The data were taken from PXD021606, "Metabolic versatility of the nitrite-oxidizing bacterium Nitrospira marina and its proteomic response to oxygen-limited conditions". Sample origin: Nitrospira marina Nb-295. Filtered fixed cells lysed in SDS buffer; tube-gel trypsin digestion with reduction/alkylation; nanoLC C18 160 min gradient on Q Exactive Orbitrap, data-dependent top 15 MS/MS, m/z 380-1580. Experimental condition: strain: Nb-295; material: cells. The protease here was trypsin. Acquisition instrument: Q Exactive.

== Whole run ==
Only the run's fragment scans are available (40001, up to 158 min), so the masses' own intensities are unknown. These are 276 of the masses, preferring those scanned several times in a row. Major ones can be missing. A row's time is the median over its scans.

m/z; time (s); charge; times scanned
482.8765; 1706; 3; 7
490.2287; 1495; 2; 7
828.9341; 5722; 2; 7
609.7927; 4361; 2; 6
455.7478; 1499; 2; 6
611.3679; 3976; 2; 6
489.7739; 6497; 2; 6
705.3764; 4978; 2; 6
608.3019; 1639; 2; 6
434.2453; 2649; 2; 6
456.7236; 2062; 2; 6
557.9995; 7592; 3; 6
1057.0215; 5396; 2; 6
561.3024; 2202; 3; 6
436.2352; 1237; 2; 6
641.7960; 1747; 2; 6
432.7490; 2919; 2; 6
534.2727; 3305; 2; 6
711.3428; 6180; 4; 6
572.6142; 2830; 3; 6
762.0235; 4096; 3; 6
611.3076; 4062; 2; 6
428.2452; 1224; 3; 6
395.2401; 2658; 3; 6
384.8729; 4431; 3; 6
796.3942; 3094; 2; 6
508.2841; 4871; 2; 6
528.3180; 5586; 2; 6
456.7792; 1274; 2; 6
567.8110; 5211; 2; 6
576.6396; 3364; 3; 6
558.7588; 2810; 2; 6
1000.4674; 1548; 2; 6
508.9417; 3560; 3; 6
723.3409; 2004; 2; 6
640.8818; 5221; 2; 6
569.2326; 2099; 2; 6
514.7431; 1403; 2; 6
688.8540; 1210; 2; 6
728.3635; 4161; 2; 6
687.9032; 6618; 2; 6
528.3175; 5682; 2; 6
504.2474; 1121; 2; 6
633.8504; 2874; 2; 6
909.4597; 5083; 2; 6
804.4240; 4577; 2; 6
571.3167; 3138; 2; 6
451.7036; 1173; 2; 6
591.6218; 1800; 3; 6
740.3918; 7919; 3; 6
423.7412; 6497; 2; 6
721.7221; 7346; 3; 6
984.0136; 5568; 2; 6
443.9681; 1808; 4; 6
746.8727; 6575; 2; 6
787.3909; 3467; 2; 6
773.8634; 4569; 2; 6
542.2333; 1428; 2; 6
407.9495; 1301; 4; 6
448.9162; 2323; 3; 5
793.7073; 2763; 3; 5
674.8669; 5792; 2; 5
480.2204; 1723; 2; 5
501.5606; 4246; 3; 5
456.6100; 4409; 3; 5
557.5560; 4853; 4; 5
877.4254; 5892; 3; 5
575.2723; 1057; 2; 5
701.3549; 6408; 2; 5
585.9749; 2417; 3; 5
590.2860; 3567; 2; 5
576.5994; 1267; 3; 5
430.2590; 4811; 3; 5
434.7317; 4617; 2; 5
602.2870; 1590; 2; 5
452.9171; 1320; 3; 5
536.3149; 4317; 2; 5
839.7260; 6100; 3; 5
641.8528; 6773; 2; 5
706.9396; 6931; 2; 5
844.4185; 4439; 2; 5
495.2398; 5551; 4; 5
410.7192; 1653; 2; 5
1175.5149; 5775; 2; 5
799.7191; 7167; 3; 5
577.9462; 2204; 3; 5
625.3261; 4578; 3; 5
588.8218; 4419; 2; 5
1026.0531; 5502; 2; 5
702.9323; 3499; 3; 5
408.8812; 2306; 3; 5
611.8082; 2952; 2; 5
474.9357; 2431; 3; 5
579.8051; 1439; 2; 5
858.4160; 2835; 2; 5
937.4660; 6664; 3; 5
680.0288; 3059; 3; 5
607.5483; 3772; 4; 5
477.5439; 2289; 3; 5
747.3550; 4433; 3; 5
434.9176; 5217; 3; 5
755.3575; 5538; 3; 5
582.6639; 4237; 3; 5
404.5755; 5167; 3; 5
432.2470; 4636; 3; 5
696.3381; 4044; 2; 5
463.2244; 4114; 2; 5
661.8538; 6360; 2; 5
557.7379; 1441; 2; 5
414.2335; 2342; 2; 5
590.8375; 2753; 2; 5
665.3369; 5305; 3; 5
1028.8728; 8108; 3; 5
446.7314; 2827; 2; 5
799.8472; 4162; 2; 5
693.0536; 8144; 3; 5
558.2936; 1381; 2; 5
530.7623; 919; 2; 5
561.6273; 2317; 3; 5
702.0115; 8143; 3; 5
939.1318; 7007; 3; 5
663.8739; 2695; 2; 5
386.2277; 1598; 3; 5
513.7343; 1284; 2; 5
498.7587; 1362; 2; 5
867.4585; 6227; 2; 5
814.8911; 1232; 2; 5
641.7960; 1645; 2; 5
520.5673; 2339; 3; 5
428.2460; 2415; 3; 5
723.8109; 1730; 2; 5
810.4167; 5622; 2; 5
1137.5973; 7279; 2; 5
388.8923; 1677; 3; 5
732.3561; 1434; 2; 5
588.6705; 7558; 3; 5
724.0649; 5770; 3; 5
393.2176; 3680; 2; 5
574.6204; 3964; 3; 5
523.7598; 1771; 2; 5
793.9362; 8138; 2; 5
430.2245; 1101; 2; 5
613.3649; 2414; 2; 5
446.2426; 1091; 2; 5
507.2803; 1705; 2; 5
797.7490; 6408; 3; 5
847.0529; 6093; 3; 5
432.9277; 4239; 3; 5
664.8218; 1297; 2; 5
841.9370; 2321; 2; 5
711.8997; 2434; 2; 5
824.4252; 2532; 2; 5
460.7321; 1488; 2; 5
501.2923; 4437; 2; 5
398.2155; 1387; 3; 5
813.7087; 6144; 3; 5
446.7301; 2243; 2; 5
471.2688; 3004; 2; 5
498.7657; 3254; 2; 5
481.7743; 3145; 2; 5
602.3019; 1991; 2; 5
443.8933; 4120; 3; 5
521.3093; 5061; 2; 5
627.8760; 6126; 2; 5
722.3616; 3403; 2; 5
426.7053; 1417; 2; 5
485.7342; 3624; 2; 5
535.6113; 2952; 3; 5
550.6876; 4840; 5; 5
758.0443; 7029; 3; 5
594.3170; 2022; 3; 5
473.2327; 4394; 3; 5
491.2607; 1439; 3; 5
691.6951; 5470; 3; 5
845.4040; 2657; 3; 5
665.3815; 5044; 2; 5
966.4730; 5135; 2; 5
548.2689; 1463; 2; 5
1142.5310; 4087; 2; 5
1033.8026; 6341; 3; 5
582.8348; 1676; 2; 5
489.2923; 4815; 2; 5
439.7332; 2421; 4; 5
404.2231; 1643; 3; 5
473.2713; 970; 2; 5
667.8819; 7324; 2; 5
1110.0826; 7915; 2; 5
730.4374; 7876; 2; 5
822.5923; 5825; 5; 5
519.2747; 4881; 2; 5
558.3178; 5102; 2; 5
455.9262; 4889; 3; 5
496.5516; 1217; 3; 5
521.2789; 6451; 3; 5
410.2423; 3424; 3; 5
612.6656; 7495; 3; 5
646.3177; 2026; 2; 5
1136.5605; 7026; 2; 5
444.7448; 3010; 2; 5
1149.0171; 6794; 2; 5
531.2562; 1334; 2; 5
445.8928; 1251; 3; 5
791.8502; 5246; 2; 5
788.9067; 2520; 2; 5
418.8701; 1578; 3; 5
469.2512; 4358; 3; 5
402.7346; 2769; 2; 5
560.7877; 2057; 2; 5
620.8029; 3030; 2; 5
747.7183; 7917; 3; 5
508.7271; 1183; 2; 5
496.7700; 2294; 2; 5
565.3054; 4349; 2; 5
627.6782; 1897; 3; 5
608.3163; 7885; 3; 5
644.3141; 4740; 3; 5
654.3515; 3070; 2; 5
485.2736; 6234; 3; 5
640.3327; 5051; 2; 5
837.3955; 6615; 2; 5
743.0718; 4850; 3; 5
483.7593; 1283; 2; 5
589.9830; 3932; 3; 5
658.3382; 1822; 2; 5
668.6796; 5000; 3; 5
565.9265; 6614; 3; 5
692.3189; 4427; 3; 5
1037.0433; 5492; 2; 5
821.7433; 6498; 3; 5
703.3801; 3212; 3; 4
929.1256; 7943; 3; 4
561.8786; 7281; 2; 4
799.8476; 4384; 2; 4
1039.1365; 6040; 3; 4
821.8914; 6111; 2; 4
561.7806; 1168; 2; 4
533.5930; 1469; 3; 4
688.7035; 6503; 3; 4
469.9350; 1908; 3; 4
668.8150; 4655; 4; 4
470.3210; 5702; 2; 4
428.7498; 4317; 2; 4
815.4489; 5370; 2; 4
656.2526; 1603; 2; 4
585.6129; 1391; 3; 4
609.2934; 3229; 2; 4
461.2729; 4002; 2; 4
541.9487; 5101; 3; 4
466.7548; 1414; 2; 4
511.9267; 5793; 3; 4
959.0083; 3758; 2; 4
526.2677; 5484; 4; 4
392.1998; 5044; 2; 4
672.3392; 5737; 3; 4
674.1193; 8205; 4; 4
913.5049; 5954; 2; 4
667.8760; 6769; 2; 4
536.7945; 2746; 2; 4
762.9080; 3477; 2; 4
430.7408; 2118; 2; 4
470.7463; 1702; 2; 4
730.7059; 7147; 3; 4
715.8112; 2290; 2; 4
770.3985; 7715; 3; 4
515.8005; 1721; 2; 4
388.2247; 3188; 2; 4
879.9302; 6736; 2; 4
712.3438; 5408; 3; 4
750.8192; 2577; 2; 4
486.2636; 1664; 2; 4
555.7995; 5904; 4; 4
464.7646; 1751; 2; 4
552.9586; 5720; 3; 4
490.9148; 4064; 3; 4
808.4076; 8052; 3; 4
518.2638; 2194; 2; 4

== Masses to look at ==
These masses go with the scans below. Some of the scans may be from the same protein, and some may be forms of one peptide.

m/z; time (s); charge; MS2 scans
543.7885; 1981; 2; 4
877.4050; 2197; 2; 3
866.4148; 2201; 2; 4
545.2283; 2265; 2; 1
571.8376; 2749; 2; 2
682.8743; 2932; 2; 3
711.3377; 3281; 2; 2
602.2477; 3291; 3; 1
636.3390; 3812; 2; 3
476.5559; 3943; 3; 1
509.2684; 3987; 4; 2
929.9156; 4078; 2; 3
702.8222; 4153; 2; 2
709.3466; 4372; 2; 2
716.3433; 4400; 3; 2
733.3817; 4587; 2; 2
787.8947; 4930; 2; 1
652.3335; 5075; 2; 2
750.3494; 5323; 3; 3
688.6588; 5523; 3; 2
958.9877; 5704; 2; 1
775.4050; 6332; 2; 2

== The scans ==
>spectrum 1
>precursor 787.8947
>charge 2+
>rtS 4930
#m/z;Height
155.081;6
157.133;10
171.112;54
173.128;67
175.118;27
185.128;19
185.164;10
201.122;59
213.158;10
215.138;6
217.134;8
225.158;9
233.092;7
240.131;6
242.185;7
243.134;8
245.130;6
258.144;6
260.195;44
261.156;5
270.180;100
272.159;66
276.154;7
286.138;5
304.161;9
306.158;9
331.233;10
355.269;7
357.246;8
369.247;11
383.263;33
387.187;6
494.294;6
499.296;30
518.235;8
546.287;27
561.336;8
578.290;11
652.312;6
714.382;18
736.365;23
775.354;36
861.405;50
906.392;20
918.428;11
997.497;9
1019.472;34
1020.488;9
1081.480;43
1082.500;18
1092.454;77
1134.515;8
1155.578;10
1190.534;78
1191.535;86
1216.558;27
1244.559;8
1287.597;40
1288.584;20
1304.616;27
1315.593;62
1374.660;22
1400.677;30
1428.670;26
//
Putative IDs: {"SLAIGNPADGYYALK with a sodium ion in place of a proton (+21.982 Da); the site is not settled": "90%"}
What each peak is:
| m/z | ion |
|---|---|
| 1191.535 | y11 isotope |
| 1190.534 | y11 |
| 173.128 | a2 |
| 272.159 | b3 |
| 1315.593 | b13 |
| 201.122 | b2 |
| 861.405 | b9 |
| 260.195 | y2 |
| 1081.480 | b11 |
| 1287.597 | a13 |
| 1019.472 | y9 |
| 1400.677 | a14 |
| 1216.558 | a12 |
| 1428.670 | b14 |
| 1374.660 | y13 |
| 714.382 | y6 |
| 918.428 | b10 |
| 331.233 | y3 |
| 1244.559 | b12 |
| 242.185 | y2-H2O |
| 652.312 | y12++ |
| 494.294 | y4 |
Another precursor seems to contribute: AVVIVGEMGGDLEER/2 at m/z 787.40, with b2 171.112, y1 175.118, b3 270.180, y2 304.161, b4 383.263, y4 546.287, y7 775.354, y8 906.392, y10 1092.454, y12 1304.616

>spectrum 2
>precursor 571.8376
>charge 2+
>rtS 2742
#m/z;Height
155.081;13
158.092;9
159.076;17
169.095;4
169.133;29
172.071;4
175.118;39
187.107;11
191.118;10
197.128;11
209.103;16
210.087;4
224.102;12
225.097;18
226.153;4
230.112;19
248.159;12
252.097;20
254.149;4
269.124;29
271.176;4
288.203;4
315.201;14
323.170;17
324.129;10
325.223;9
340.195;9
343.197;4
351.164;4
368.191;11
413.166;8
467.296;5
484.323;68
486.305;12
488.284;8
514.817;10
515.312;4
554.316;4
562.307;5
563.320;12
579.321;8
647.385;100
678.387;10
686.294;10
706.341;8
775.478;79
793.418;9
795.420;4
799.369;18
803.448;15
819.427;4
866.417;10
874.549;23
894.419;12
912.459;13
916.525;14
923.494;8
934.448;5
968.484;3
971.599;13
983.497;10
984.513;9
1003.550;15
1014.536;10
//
Putative IDs: {"NGPVKYPVIR": "99%"}
What each peak is:
| m/z | ion |
|---|---|
| 647.385 | y5 |
| 775.478 | y6 |
| 484.323 | y4 |
| 175.118 | y1 |
| 169.133 | PV-CO internal |
| 269.124 | b3 |
| 874.549 | y7 |
| 252.097 | b3-NH3 |
| 155.081 | GP internal |
| 971.599 | y8 |
| 563.320 | p-NH3++ |
| 486.305 | y8++ |
| 368.191 | b4 |
| 197.128 | PV internal |
| 514.817 | y9++ |
| 325.223 | PVK internal |
| 340.195 | a4 |
| 158.092 | y1-NH3 |
| 488.284 | PVKY internal |
| 467.296 | y4-NH3 |
| 271.176 | y2-NH3 |
| 351.164 | b4-NH3 |
| 254.149 | GPV internal |
| 172.071 | b2 |
| 288.203 | y2 |

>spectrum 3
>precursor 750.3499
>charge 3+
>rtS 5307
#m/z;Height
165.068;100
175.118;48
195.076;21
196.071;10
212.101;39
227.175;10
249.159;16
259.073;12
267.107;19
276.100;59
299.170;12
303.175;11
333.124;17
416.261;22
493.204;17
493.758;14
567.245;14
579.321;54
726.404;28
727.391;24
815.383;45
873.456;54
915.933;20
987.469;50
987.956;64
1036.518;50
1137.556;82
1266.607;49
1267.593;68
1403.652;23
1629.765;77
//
Putative IDs: {"M(ox)QGSSLPEHETYFFYLQR": "99%"}
What each peak is:
| m/z | ion |
|---|---|
| 1137.556 | y8 |
| 1629.765 | y12 |
| 276.100 | b2 |
| 579.321 | y4 |
| 873.456 | y6 |
| 987.469 | y16++ |
| 1036.518 | y7 |
| 1266.607 | y9 |
| 175.118 | y1 |
| 815.383 | y12++ |
| 212.101 | b2-CH4SO |
| 1403.652 | y10 |
| 416.261 | y3 |
| 267.107 | EH internal |
| 493.204 | PEHE internal |
| 333.124 | b3 |
| 259.073 | b2-NH3 |
| 303.175 | y2 |

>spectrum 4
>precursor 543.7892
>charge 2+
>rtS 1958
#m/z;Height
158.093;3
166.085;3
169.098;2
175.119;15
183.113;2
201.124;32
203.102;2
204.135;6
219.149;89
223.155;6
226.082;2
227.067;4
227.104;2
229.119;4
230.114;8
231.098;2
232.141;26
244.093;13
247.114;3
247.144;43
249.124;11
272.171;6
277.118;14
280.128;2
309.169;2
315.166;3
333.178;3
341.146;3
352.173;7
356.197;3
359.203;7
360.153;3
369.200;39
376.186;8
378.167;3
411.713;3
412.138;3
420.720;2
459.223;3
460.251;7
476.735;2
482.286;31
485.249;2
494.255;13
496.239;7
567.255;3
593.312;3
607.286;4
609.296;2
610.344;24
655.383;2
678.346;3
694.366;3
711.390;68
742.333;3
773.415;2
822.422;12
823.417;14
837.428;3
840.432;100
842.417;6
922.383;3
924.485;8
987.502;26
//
Putative IDs: {"VFETQIHGR": "99%"}
What each peak is:
| m/z | ion |
|---|---|
| 840.432 | y7 |
| 219.149 | a2 |
| 711.390 | y6 |
| 247.144 | b2 |
| 369.200 | y3 |
| 482.286 | y4 |
| 232.141 | y2 |
| 987.502 | y8 |
| 610.344 | y5 |
| 175.119 | y1 |
| 277.118 | FE internal |
| 494.255 | y8++ |
| 822.422 | y7-H2O |
| 249.124 | FE-CO internal |
| 230.114 | TQ internal |
| 376.186 | b3 |
| 352.173 | y3-NH3 |
| 360.153 | FET-H2O internal |
| 378.167 | FET internal |
| 356.197 | y6++ |
| 411.713 | y7-H2O++ |
| 593.312 | y5-NH3 |
| 837.428 | b7-H2O |
| 158.093 | y1-NH3 |
| 694.366 | y6-NH3 |
| 459.223 | b4-H2O |
| 485.249 | y8-H2O++ |
| 420.720 | y7++ |
| 231.098 | ET internal |
| 203.102 | ET-CO internal |

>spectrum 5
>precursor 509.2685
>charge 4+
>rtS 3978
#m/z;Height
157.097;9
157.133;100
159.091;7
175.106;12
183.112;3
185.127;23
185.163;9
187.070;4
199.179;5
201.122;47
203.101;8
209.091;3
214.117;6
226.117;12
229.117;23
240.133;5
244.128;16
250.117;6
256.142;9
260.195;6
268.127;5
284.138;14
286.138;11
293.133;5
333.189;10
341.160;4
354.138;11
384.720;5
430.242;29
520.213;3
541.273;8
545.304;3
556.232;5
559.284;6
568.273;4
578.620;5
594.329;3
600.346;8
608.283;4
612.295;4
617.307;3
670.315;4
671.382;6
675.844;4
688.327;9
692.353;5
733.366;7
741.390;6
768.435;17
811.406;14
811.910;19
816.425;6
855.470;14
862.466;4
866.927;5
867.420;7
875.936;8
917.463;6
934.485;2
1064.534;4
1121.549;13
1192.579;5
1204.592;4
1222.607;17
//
Putative IDs: {"AIVEGVDKTGFTKEEPWK": "99%"}
What each peak is:
| m/z | ion |
|---|---|
| 157.133 | a2 |
| 201.122 | VE-CO internal |
| 430.242 | y3 |
| 229.117 | VE internal |
| 185.127 | b2 |
| 811.910 | y14++ isotope |
| 1222.607 | y10 |
| 244.128 | DK internal |
| 811.406 | y14++ |
| 284.138 | PW internal |
| 1121.549 | y9 |
| 286.138 | VEG internal |
| 333.189 | y2 |
| 157.097 | GV internal |
| 256.142 | PW-CO internal |
| 688.327 | y5 |
| 875.936 | y15++ |
| 541.273 | y14+++ |
| 159.091 | imm W |
| 867.420 | y15-NH3++ |
| 733.366 | y12++ |
| 917.463 | y7 |
| 816.425 | y6 |
| 559.284 | y4 |
| 866.927 | y15-H2O++ |
| 268.127 | VEG-H2O internal |
| 670.315 | y5-H2O |
| 187.070 | EG internal |
| 1204.592 | y10-H2O |
| 675.844 | y11++ |
| 1064.534 | y8 |
| 617.307 | y16+++ |

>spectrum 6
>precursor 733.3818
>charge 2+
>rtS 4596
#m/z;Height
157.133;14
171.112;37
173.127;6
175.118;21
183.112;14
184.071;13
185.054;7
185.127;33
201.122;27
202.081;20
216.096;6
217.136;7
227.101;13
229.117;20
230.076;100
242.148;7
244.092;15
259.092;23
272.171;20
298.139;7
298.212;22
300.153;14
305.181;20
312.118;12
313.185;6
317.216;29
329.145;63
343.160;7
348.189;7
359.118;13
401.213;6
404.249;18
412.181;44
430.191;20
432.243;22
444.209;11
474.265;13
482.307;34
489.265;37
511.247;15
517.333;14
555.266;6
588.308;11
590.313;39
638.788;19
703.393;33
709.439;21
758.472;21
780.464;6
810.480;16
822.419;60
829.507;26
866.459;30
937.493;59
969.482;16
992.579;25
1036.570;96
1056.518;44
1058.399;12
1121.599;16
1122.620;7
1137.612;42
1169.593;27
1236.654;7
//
Putative IDs: {"NDVTVAYITGN(deam)GLK": "99%"}
What each peak is:
| m/z | ion |
|---|---|
| 230.076 | b2 |
| 1036.570 | y10 |
| 329.145 | b3 |
| 937.493 | y9 |
| 412.181 | b4-H2O |
| 1137.612 | y11 |
| 590.313 | y6 |
| 171.112 | VA internal |
| 489.265 | y5 |
| 703.393 | y7 |
| 866.459 | y8 |
| 317.216 | y3 |
| 201.122 | VT internal |
| 432.243 | y4 |
| 430.191 | b4 |
| 202.081 | a2 |
| 511.247 | b5-H2O |
| 183.112 | VT-H2O internal |
| 312.118 | b3-NH3 |
| 348.189 | AYI internal |
| 343.160 | GN(deam)GL internal |
| 173.127 | VT-CO internal |

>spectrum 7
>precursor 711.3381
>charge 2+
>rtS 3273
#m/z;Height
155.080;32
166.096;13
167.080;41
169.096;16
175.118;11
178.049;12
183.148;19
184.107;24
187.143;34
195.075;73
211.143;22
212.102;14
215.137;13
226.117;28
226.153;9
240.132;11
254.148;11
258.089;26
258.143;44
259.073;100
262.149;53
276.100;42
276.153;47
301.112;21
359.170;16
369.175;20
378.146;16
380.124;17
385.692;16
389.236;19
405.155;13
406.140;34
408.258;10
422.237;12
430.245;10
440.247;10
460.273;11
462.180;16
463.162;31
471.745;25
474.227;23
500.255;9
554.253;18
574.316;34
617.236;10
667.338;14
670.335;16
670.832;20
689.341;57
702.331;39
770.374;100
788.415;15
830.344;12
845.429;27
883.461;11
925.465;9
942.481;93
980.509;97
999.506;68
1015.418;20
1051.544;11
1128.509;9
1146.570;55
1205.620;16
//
Putative IDs: {"QM(ox)FGPGVDNAIEK": "99%"}
What each peak is:
| m/z | ion |
|---|---|
| 259.073 | b2-NH3 |
| 942.481 | y9 |
| 999.506 | y10 |
| 689.341 | y6 |
| 1146.570 | y11 |
| 276.153 | y2 |
| 258.143 | y2-H2O |
| 276.100 | b2 |
| 702.331 | p-H2O++ |
| 406.140 | b3-NH3 |
| 574.316 | y5 |
| 155.080 | GP internal |
| 463.162 | b4-NH3 |
| 845.429 | y8 |
| 258.089 | b2-H2O |
| 471.745 | y9++ |
| 301.112 | DNA internal |
| 1015.418 | b10-H2O |
| 369.175 | PGVD internal |
| 389.236 | y3 |
| 554.253 | PGVDNA internal |
| 359.170 | b3-CH4SO |
| 462.180 | b4-H2O |
| 788.415 | y7 |
| 212.102 | b2-CH4SO |
| 405.155 | b3-H2O |
| 830.344 | b8-H2O |
| 254.148 | PGV internal |
| 460.273 | y4 |
| 617.236 | b6-NH3 |
| 500.255 | y10++ |
| 1128.509 | b11-H2O |

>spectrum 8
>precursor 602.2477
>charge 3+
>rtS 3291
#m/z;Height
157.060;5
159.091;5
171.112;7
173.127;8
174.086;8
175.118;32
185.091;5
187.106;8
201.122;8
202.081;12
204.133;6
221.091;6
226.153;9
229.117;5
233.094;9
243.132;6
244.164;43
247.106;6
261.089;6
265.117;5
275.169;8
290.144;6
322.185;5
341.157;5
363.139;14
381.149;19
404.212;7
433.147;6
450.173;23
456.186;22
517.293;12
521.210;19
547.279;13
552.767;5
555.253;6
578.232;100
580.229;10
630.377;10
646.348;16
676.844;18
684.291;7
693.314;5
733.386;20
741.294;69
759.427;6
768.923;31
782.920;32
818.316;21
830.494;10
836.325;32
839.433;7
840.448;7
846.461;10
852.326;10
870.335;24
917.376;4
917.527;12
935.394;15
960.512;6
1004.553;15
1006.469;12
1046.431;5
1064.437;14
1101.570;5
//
Putative IDs: {"ENHPGWDVEYGAC(cam)DR": "99%"}
What each peak is:
| m/z | ion |
|---|---|
| 578.232 | y5 |
| 741.294 | y6 |
| 175.118 | y1 |
| 836.325 | b7 |
| 870.335 | y7 |
| 450.173 | y3 |
| 456.186 | PGWD internal |
| 818.316 | b7-H2O |
| 521.210 | y4 |
| 381.149 | b3 |
| 935.394 | b8 |
| 363.139 | b3-H2O |
| 1064.437 | b9 |
| 852.326 | y7-H2O |
| 201.122 | VE-CO internal |
| 684.291 | PGWDVE internal |
| 221.091 | YG internal |
| 555.253 | PGWDV internal |
| 290.144 | y2 |
| 433.147 | y3-NH3 |
| 159.091 | imm W |
| 1046.431 | b9-H2O |
| 341.157 | PGW internal |
| 229.117 | VE internal |
| 917.376 | b8-H2O |

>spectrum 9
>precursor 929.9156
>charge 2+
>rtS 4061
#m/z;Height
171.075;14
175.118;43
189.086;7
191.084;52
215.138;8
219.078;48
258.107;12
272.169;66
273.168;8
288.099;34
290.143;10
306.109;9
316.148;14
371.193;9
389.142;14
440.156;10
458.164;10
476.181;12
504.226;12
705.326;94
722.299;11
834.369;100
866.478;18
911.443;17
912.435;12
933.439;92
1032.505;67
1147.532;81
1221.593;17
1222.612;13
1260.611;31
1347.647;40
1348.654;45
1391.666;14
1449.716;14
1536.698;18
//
Putative IDs: no peptide assigned

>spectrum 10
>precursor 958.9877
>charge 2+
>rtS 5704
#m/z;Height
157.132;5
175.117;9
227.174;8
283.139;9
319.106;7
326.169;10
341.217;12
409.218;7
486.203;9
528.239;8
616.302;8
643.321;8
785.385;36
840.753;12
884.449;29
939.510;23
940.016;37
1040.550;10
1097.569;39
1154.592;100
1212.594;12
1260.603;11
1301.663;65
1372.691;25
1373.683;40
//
Putative IDs: {"ILGNM(ox)AFGGGVVAAYAAYR": "99%"}
What each peak is:
| m/z | ion |
|---|---|
| 1154.592 | y12 |
| 1301.663 | y13 |
| 1373.683 | y14 isotope |
| 1097.569 | y11 |
| 785.385 | y7 |
| 884.449 | y8 |
| 1372.691 | y14 |
| 341.217 | VVAA internal |
| 1040.550 | y10 |
| 175.117 | y1 |
| 616.302 | b6 |
| 528.239 | b5-NH3 |
| 227.174 | b2 |
| 643.321 | y5 |
| 409.218 | y3 |
| 319.106 | GNM(ox) internal |

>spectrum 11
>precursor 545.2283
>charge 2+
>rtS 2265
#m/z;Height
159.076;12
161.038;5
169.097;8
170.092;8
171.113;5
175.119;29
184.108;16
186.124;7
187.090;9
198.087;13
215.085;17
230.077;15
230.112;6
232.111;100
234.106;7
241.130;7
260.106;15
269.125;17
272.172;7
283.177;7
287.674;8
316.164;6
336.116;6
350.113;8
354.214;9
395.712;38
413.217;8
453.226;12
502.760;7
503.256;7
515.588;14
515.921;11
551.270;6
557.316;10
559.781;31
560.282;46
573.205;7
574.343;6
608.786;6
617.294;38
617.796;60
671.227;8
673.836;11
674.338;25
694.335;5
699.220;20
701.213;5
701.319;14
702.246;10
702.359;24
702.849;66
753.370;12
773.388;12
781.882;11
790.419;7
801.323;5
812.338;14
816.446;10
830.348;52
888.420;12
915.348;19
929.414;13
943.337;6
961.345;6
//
Putative IDs: {"C(cam)VEQC(cam)PFK + a sodium ion in place of a proton (+21.982 Da) (site open)": "90%"}
What each peak is:
| m/z | ion |
|---|---|
| 232.111 | a2 |
| 830.348 | y6 |
| 699.220 | b5 |
| 915.348 | a7 |
| 260.106 | b2 |
| 812.338 | y6-H2O |
| 929.414 | y7 |
| 671.227 | a5 |
| 943.337 | b7 |
| 551.270 | y4 |

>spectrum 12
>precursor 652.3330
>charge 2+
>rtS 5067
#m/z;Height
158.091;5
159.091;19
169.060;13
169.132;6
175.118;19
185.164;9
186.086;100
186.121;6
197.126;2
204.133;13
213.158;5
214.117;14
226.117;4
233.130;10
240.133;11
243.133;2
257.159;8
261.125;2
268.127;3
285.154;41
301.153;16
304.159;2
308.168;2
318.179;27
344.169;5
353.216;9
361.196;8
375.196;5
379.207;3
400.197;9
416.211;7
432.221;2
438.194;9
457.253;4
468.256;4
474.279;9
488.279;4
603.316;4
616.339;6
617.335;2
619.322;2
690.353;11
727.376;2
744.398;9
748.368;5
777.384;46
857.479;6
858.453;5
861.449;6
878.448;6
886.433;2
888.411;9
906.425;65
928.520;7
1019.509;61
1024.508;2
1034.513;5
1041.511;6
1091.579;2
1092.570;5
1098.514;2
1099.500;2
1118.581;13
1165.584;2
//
Putative IDs: {"ANVLESSELWR": "99%"}
What each peak is:
| m/z | ion |
|---|---|
| 186.086 | b2 |
| 906.425 | y7 |
| 1019.509 | y8 |
| 777.384 | y6 |
| 285.154 | b3 |
| 175.118 | y1 |
| 159.091 | imm W |
| 214.117 | NV internal |
| 1118.581 | y9 |
| 169.060 | b2-NH3 |
| 690.353 | y5 |
| 474.279 | y3 |
| 888.411 | y7-H2O |
| 185.164 | VL-CO internal |
| 361.196 | y2 |
| 257.159 | a3 |
| 186.121 | NV-CO internal |
| 344.169 | y2-NH3 |
| 213.158 | VL internal |
| 158.091 | a2 |
| 603.316 | y4 |
| 457.253 | y3-NH3 |
| 268.127 | b3-NH3 |
| 243.133 | LE internal |

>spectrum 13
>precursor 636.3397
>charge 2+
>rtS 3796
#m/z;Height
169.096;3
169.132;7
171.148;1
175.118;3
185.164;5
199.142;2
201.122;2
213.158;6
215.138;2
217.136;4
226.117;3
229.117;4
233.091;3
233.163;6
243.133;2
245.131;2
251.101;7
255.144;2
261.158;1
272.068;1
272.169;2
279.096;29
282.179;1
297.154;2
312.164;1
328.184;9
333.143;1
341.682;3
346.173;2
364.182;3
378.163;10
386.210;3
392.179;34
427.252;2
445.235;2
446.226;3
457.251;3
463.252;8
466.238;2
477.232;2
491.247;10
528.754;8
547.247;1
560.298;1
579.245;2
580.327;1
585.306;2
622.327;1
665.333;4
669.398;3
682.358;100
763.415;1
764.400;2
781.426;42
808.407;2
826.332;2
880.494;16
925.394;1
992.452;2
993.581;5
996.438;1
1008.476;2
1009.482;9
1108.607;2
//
Putative IDs: {"YDLVVPQAGGPR": "99%"}
What each peak is:
| m/z | ion |
|---|---|
| 682.358 | y7 |
| 781.426 | y8 |
| 392.179 | b3 |
| 279.096 | b2 |
| 880.494 | y9 |
| 491.247 | b4 |
| 328.184 | DLV internal |
| 463.252 | a4 |
| 251.101 | a2 |
| 213.158 | LV internal |
| 185.164 | LV-CO internal |
| 993.581 | y10 |
| 229.117 | DL internal |
| 665.333 | y7-NH3 |
| 364.182 | a3 |
| 175.118 | y1 |
| 341.682 | y7++ |
| 226.117 | PQ internal |
| 386.210 | y4 |
| 457.251 | y5 |
| 201.122 | DL-CO internal |
| 1108.607 | y11 |
| 199.142 | VV internal |
| 272.169 | y2 |
| 427.252 | DLVV internal |
| 585.306 | y6 |
| 255.144 | y2-NH3 |
| 297.154 | PQA internal |
| 764.400 | y8-NH3 |
| 171.148 | VV-CO internal |
| 312.164 | y3-NH3 |

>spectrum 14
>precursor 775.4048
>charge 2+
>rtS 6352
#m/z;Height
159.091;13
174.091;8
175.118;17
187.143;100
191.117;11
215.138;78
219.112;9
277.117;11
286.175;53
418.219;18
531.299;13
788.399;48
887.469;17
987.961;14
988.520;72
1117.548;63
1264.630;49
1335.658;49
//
Putative IDs: {"TLAFETVEQLGWR": "99%"}
What each peak is:
| m/z | ion |
|---|---|
| 187.143 | a2 |
| 215.138 | b2 |
| 988.520 | y8 |
| 1117.548 | y9 |
| 286.175 | b3 |
| 1264.630 | y10 |
| 1335.658 | y11 |
| 788.399 | y6 |
| 418.219 | y3 |
| 175.118 | y1 |
| 887.469 | y7 |
| 159.091 | imm W |
| 531.299 | y4 |
| 191.117 | AF-CO internal |
| 277.117 | FE internal |
| 219.112 | AF internal |

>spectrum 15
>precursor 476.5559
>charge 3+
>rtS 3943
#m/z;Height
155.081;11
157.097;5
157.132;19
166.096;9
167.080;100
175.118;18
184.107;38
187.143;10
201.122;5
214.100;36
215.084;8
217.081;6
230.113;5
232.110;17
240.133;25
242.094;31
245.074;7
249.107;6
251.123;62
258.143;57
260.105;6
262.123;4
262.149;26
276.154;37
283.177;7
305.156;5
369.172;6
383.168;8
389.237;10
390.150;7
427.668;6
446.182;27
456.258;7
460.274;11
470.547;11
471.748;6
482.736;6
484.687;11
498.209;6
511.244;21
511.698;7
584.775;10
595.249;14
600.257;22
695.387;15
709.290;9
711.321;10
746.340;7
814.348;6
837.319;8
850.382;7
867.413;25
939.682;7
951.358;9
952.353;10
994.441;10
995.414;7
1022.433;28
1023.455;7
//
Relative to scan 7, the neutral mass is about 5.98 Da heavier. The peaks in common include that scan's y2, y3 and y4.
Putative IDs: {"QMFGPGVDNAIEK and a sodium ion in place of a proton (+21.982 Da), position not fixed by the fragments": "90%"}
What each peak is:
| m/z | ion |
|---|---|
| 258.143 | y2-H2O |
| 276.154 | y2 |
| 242.094 | b2-H2O |
| 446.182 | b4-H2O |
| 867.413 | y8 |
| 600.257 | b6-H2O |
| 511.244 | y10++ |
| 232.110 | a2 |
| 460.274 | y4 |
| 470.547 | p-H2O+++ |
| 711.321 | y6 |
| 584.775 | y11++ |
| 952.353 | b9-NH3 isotope |
| 389.237 | y3 |
| 951.358 | b9-NH3 |
| 837.319 | b8-NH3 |
| 390.150 | b3-NH3 |
| 850.382 | y8-NH3 |
| 260.105 | b2 |
| 482.736 | y9++ |

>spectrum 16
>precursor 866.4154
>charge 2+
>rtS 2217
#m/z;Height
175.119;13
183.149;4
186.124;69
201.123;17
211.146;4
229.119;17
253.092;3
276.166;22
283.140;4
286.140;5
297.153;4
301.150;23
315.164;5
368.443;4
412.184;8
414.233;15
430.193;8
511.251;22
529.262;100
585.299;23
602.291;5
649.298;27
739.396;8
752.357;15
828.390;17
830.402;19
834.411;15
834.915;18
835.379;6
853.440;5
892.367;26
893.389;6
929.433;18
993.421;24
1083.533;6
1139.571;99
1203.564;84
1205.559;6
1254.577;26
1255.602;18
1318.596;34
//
Putative IDs: {"VEGKDPLTGGEPM(ox)ETR": "99%"}
What each peak is:
| m/z | ion |
|---|---|
| 529.262 | b5 |
| 1139.571 | y11-CH4SO |
| 1203.564 | y11 |
| 186.124 | GK internal |
| 1318.596 | y12 |
| 649.298 | y5 |
| 892.367 | y8 |
| 993.421 | y9 |
| 585.299 | y5-CH4SO |
| 301.150 | GKD internal |
| 511.251 | b5-H2O |
| 276.166 | y2 |
| 834.915 | p-CH4SO++ isotope |
| 929.433 | y9-CH4SO |
| 828.390 | y8-CH4SO |
| 201.123 | a2 |
| 229.119 | b2 |
| 414.233 | b4 |
| 834.411 | p-CH4SO++ |
| 752.357 | y14++ |
| 175.119 | y1 |
| 739.396 | b7 |
| 430.193 | EGKD internal |
| 1083.533 | b11 |
| 602.291 | y11++ |
| 315.164 | EGK internal |
| 286.140 | b3 |
| 211.146 | PL internal |
| 183.149 | PL-CO internal |

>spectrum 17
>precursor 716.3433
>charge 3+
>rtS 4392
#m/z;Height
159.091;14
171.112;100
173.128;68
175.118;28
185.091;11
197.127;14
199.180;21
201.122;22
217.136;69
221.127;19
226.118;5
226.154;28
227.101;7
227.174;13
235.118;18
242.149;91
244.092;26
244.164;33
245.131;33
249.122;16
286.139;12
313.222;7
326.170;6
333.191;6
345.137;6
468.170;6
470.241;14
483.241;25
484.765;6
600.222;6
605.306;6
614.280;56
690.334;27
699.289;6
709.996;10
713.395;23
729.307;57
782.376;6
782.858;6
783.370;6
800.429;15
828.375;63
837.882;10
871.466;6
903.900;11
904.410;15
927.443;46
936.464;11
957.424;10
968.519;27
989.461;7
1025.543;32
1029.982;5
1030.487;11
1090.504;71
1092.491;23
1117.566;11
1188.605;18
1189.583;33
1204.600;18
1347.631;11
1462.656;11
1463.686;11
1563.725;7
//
Putative IDs: no peptide assigned

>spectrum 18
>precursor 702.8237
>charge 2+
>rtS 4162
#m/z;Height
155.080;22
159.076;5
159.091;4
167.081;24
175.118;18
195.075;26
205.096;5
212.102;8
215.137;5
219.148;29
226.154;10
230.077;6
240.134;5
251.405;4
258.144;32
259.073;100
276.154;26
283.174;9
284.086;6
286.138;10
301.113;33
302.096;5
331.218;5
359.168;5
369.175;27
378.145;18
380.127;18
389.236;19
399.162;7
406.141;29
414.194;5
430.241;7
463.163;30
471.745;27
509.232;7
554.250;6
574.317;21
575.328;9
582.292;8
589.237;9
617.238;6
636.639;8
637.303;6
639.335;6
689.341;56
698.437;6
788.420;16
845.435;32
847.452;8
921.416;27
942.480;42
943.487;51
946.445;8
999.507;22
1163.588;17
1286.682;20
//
Relative to scan 7, this peptide measures about 17.03 Da lighter. The peaks in common include scan 7's y3, y5, y6, y7, y8, y9, y9++ and y10. Shifted by that mass: scan 7's b2 to 259.073.
Putative IDs: {"(pyro)-QM(ox)FGPGVDNAIEK": "99%"}
What each peak is:
| m/z | ion |
|---|---|
| 259.073 | b2 |
| 689.341 | y6 |
| 942.480 | y9 |
| 301.113 | DNA internal |
| 258.144 | y2-H2O |
| 845.435 | y8 |
| 463.163 | b4 |
| 406.141 | b3 |
| 369.175 | PGVD internal |
| 471.745 | y9++ |
| 276.154 | y2 |
| 195.075 | b2-CH4SO |
| 155.080 | GP internal |
| 999.507 | y10 |
| 574.317 | y5 |
| 389.236 | y3 |
| 378.145 | a3 |
| 788.420 | y7 |
| 212.102 | GPG internal |
| 399.162 | b4-CH4SO |
| 230.077 | DN internal |
| 617.238 | b6 |
| 359.168 | FGPG internal |
| 205.096 | FG internal |
| 414.194 | DNAI internal |

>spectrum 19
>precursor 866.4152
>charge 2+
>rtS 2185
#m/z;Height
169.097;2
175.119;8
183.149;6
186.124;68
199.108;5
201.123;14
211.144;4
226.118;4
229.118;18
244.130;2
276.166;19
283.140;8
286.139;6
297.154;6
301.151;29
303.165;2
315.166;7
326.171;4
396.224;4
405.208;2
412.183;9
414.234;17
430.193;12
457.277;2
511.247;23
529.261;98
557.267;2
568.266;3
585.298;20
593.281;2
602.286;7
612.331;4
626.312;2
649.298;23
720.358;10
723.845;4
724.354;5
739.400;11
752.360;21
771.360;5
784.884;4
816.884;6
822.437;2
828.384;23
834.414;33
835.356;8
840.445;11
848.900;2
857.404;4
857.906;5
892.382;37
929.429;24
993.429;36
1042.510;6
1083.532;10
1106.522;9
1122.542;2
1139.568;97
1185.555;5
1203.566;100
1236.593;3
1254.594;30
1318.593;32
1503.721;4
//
Same precursor as scan 16. The peaks in common include scan 16's y2, y5, y8, y9, y11, y11++, y12 and y14++.
Putative IDs: {"VEGKDPLTGGEPM(ox)ETR": "99%"}
What each peak is:
| m/z | ion |
|---|---|
| 1203.566 | y11 |
| 529.261 | b5 |
| 1139.568 | y11-CH4SO |
| 186.124 | GK internal |
| 892.382 | y8 |
| 993.429 | y9 |
| 834.414 | p-CH4SO++ |
| 1318.593 | y12 |
| 1254.594 | y12-CH4SO |
| 301.151 | GKD internal |
| 929.429 | y9-CH4SO |
| 649.298 | y5 |
| 828.384 | y8-CH4SO |
| 511.247 | b5-H2O |
| 752.360 | y14++ |
| 585.298 | y5-CH4SO |
| 276.166 | y2 |
| 229.118 | b2 |
| 414.234 | b4 |
| 201.123 | a2 |
| 430.193 | EGKD internal |
| 739.400 | b7 |
| 840.445 | b8 |
| 720.358 | y14-CH4SO++ |
| 1083.532 | b11 |
| 1106.522 | y10 |
| 835.356 | y7 |
| 175.119 | y1 |
| 315.166 | EGK internal |
| 602.286 | y11++ |
| 286.139 | b3 |
| 297.154 | EGK-H2O internal |
| 183.149 | PL-CO internal |
| 816.884 | y15++ |
| 1042.510 | y10-CH4SO |
| 1185.555 | y11-H2O |
| 857.906 | p-NH3++ |
| 771.360 | y7-CH4SO |
| 326.171 | DPL internal |
| 396.224 | b4-H2O |
| 1503.721 | y14 |
| 857.404 | p-H2O++ |
| 723.845 | y13++ |
| 784.884 | y15-CH4SO++ |
| 211.144 | PL internal |
| 244.130 | KD internal |
| 822.437 | b8-H2O |
| 593.281 | y11-H2O++ |
| 626.312 | b6 |
| 405.208 | y3 |

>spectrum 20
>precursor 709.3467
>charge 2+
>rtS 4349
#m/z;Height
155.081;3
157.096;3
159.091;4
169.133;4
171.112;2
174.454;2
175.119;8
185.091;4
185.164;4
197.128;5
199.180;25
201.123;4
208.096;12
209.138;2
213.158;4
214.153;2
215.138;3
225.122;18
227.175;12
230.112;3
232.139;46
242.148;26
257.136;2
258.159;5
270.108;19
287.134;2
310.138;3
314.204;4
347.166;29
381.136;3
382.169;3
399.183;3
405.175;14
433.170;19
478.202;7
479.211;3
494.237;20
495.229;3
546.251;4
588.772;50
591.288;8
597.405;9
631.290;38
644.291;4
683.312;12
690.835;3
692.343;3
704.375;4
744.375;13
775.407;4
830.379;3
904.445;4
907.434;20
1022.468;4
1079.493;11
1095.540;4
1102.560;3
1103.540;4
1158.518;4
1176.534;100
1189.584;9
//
Putative IDs: {"LQPGDYIHFN(deam)GR": "99%"}
What each peak is:
| m/z | ion |
|---|---|
| 1176.534 | y10 |
| 588.772 | y10++ |
| 232.139 | y2 |
| 631.290 | y5 |
| 347.166 | y3 |
| 242.148 | b2 |
| 494.237 | y4 |
| 907.434 | y7 |
| 433.170 | PGDY internal |
| 270.108 | PGD internal |
| 225.122 | b2-NH3 |
| 744.375 | y6 |
| 683.312 | PGDYIH internal |
| 1079.493 | y9 |
| 175.119 | y1 |
| 1022.468 | y8 |
| 1158.518 | y10-H2O |
| 644.291 | y11-NH3++ |
| 546.251 | PGDYI internal |
| 155.081 | PG internal |
| 214.153 | a2 |

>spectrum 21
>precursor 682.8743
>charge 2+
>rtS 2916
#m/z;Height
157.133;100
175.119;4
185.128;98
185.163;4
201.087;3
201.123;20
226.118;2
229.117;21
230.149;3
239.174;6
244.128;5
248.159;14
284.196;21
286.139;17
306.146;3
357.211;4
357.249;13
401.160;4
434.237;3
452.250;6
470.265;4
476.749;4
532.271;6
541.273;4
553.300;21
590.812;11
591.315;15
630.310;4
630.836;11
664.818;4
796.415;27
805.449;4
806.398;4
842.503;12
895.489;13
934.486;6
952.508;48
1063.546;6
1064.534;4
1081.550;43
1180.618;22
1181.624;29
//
Relative to scan 5, this peptide measures about 669.31 Da lighter. The peaks in common include scan 5's b2. Moved by the same mass, divided by the ion's charge: that scan's y7 to 248.159 (y2 here), y9 to 452.250 (y4 here), y10 to 553.300 (y5 here), y15++ to 541.273 (y10++ here).
Putative IDs: {"AIVEGVDKTGFTK": "99%"}
What each peak is:
| m/z | ion |
|---|---|
| 157.133 | a2 |
| 185.128 | b2 |
| 952.508 | y9 |
| 1081.550 | y10 |
| 1181.624 | y11 isotope |
| 796.415 | y7 |
| 1180.618 | y11 |
| 229.117 | VE internal |
| 284.196 | b3 |
| 553.300 | y5 |
| 201.123 | VE-CO internal |
| 286.139 | VEG internal |
| 591.315 | y11++ isotope |
| 248.159 | y2 |
| 895.489 | y8 |
| 590.812 | y11++ |
| 452.250 | y4 |
| 532.271 | y10-H2O++ |
| 934.486 | y9-H2O |
| 1063.546 | y10-H2O |
| 244.128 | DK internal |
| 541.273 | y10++ |
| 1064.534 | y10-NH3 |
| 470.265 | b5 |
| 306.146 | TGF internal |
| 434.237 | y4-H2O |
| 230.149 | y2-H2O |

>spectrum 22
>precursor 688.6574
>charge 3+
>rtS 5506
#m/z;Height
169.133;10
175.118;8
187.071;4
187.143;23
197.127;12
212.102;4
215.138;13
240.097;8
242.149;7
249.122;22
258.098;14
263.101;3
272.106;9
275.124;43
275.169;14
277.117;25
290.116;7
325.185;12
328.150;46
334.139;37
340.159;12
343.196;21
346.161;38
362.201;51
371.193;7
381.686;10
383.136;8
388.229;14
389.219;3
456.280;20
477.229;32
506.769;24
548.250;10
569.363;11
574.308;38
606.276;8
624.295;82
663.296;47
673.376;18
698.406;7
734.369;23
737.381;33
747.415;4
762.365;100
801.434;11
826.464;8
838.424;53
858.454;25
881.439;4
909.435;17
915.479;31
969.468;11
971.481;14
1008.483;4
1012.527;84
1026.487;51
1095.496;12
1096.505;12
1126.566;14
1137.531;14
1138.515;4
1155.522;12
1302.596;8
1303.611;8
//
Putative IDs: {"HHAPYGVFEGMTIFDSGAK": "99%"}
What each peak is:
| m/z | ion |
|---|---|
| 762.365 | b7 |
| 624.295 | y6 |
| 838.424 | y8 |
| 362.201 | y4 |
| 1026.487 | y10 |
| 663.296 | b6 |
| 328.150 | b3-H2O |
| 275.124 | b2 |
| 346.161 | b3 |
| 334.139 | FEG internal |
| 737.381 | y7 |
| 477.229 | y5 |
| 277.117 | FE internal |
| 734.369 | a7 |
| 187.143 | TI-CO internal |
| 249.122 | FE-CO internal |
| 909.435 | b8 |
| 275.169 | y3 |
| 215.138 | TI internal |
| 1155.522 | y11 |
| 1096.505 | b10 isotope |
| 1095.496 | b10 |
| 197.127 | TI-H2O internal |
| 969.468 | y9 |
| 548.250 | b10++ |
| 381.686 | b7++ |
| 272.106 | GMT-H2O internal |
| 1303.611 | y12 isotope |
| 1302.596 | y12 |
| 606.276 | b5 |
| 290.116 | GMT internal |
| 881.439 | a8 |
| 1008.483 | y10-H2O |
| 187.071 | EG internal |
| 263.101 | FD internal |

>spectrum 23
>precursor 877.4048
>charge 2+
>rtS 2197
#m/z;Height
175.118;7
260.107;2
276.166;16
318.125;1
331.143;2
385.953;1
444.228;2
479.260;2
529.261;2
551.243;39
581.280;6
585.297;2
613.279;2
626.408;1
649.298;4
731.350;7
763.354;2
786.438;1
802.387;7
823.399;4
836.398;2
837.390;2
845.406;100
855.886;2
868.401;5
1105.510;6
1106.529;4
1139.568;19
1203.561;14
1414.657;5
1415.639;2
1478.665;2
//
Putative IDs: {"VEGKDPLTGGEPM(ox)ETR, carrying a sodium ion in place of a proton (+21.982 Da) at an undetermined site": "35%", "something else": "65%"}
What each peak is:
| m/z | ion |
|---|---|
| 845.406 | b8-NH3 |
| 551.243 | b5 |
| 1139.568 | y11-CH4SO |
| 276.166 | y2 |
| 1203.561 | y11 |
| 175.118 | y1 |
| 1105.510 | b11 |
| 868.401 | p-H2O++ |
| 649.298 | y5 |
| 585.297 | y5-CH4SO |

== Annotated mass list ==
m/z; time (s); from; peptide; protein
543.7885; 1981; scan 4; VFETQIHGR; nxrB
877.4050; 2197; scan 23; VEGKDPLTGGEPM(ox)ETR with a sodium ion in place of a proton (+21.982 Da); the site is not settled (only a guess); nxrB, if the peptide is right
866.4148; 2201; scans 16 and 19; VEGKDPLTGGEPM(ox)ETR; nxrB
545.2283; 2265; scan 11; C(cam)VEQC(cam)PFK with a sodium ion in place of a proton (+21.982 Da); the site is not settled; a variant or close relative of nxrB
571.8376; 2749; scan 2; NGPVKYPVIR; Plastocyanin-like domain-containing protein (A0A0K2GIY6)
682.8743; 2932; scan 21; AIVEGVDKTGFTK; nxrB
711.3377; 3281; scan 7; QM(ox)FGPGVDNAIEK; nxrB
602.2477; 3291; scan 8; ENHPGWDVEYGAC(cam)DR; Uncharacterized protein (A0ABN7LDM9)
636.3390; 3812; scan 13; YDLVVPQAGGPR; Plastocyanin-like domain-containing protein (A0A0K2GIY6)
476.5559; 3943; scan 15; QMFGPGVDNAIEK, carrying a sodium ion in place of a proton (+21.982 Da) at an undetermined site; nxrB
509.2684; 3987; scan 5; AIVEGVDKTGFTKEEPWK; nxrB
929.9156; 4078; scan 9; no label; -
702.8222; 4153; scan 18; (pyro)-QM(ox)FGPGVDNAIEK; nxrB
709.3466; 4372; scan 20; LQPGDYIHFN(deam)GR; Plastocyanin-like domain-containing protein (A0A0K2GIY6)
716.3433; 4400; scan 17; no label; -
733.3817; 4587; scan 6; NDVTVAYITGN(deam)GLK; thrC
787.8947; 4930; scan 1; SLAIGNPADGYYALK with a sodium ion in place of a proton (+21.982 Da) (unlocalised); thrC
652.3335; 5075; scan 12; ANVLESSELWR; leuB
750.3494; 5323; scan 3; M(ox)QGSSLPEHETYFFYLQR; nxrB
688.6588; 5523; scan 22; HHAPYGVFEGMTIFDSGAK; a variant or close relative of nxrB
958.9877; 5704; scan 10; ILGNM(ox)AFGGGVVAAYAAYR; Ubiquinol oxidase (Electrogenic, proton-motive force generating) (A0ABN7LFD5)
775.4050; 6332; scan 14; TLAFETVEQLGWR; thrC

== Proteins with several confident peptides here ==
- Scans 1, 6 and 14: 3 peptides of Threonine synthase (thrC, A0ABN7L5L0, Nitrospira defluvii). These scans cover residues 215-227, 298-312 and 367-380 of its 416 residues.
- Scans 2, 13 and 20: 3 peptides of Plastocyanin-like domain-containing protein (NITMOv2_4529, A0A0K2GIY6, Nitrospira moscoviensis). These scans cover residues 463-472 and 1150-1173 of its 1610 residues.
- Scans 3, 4, 5, 7, 11, 15, 16, 18, 19, 21 and 22: 8 peptides of Nitrite oxidoreductase beta subunit (nxrB, U6BKS5, Nitrospira marina) or of its close relatives. Scan 23 may belong here too.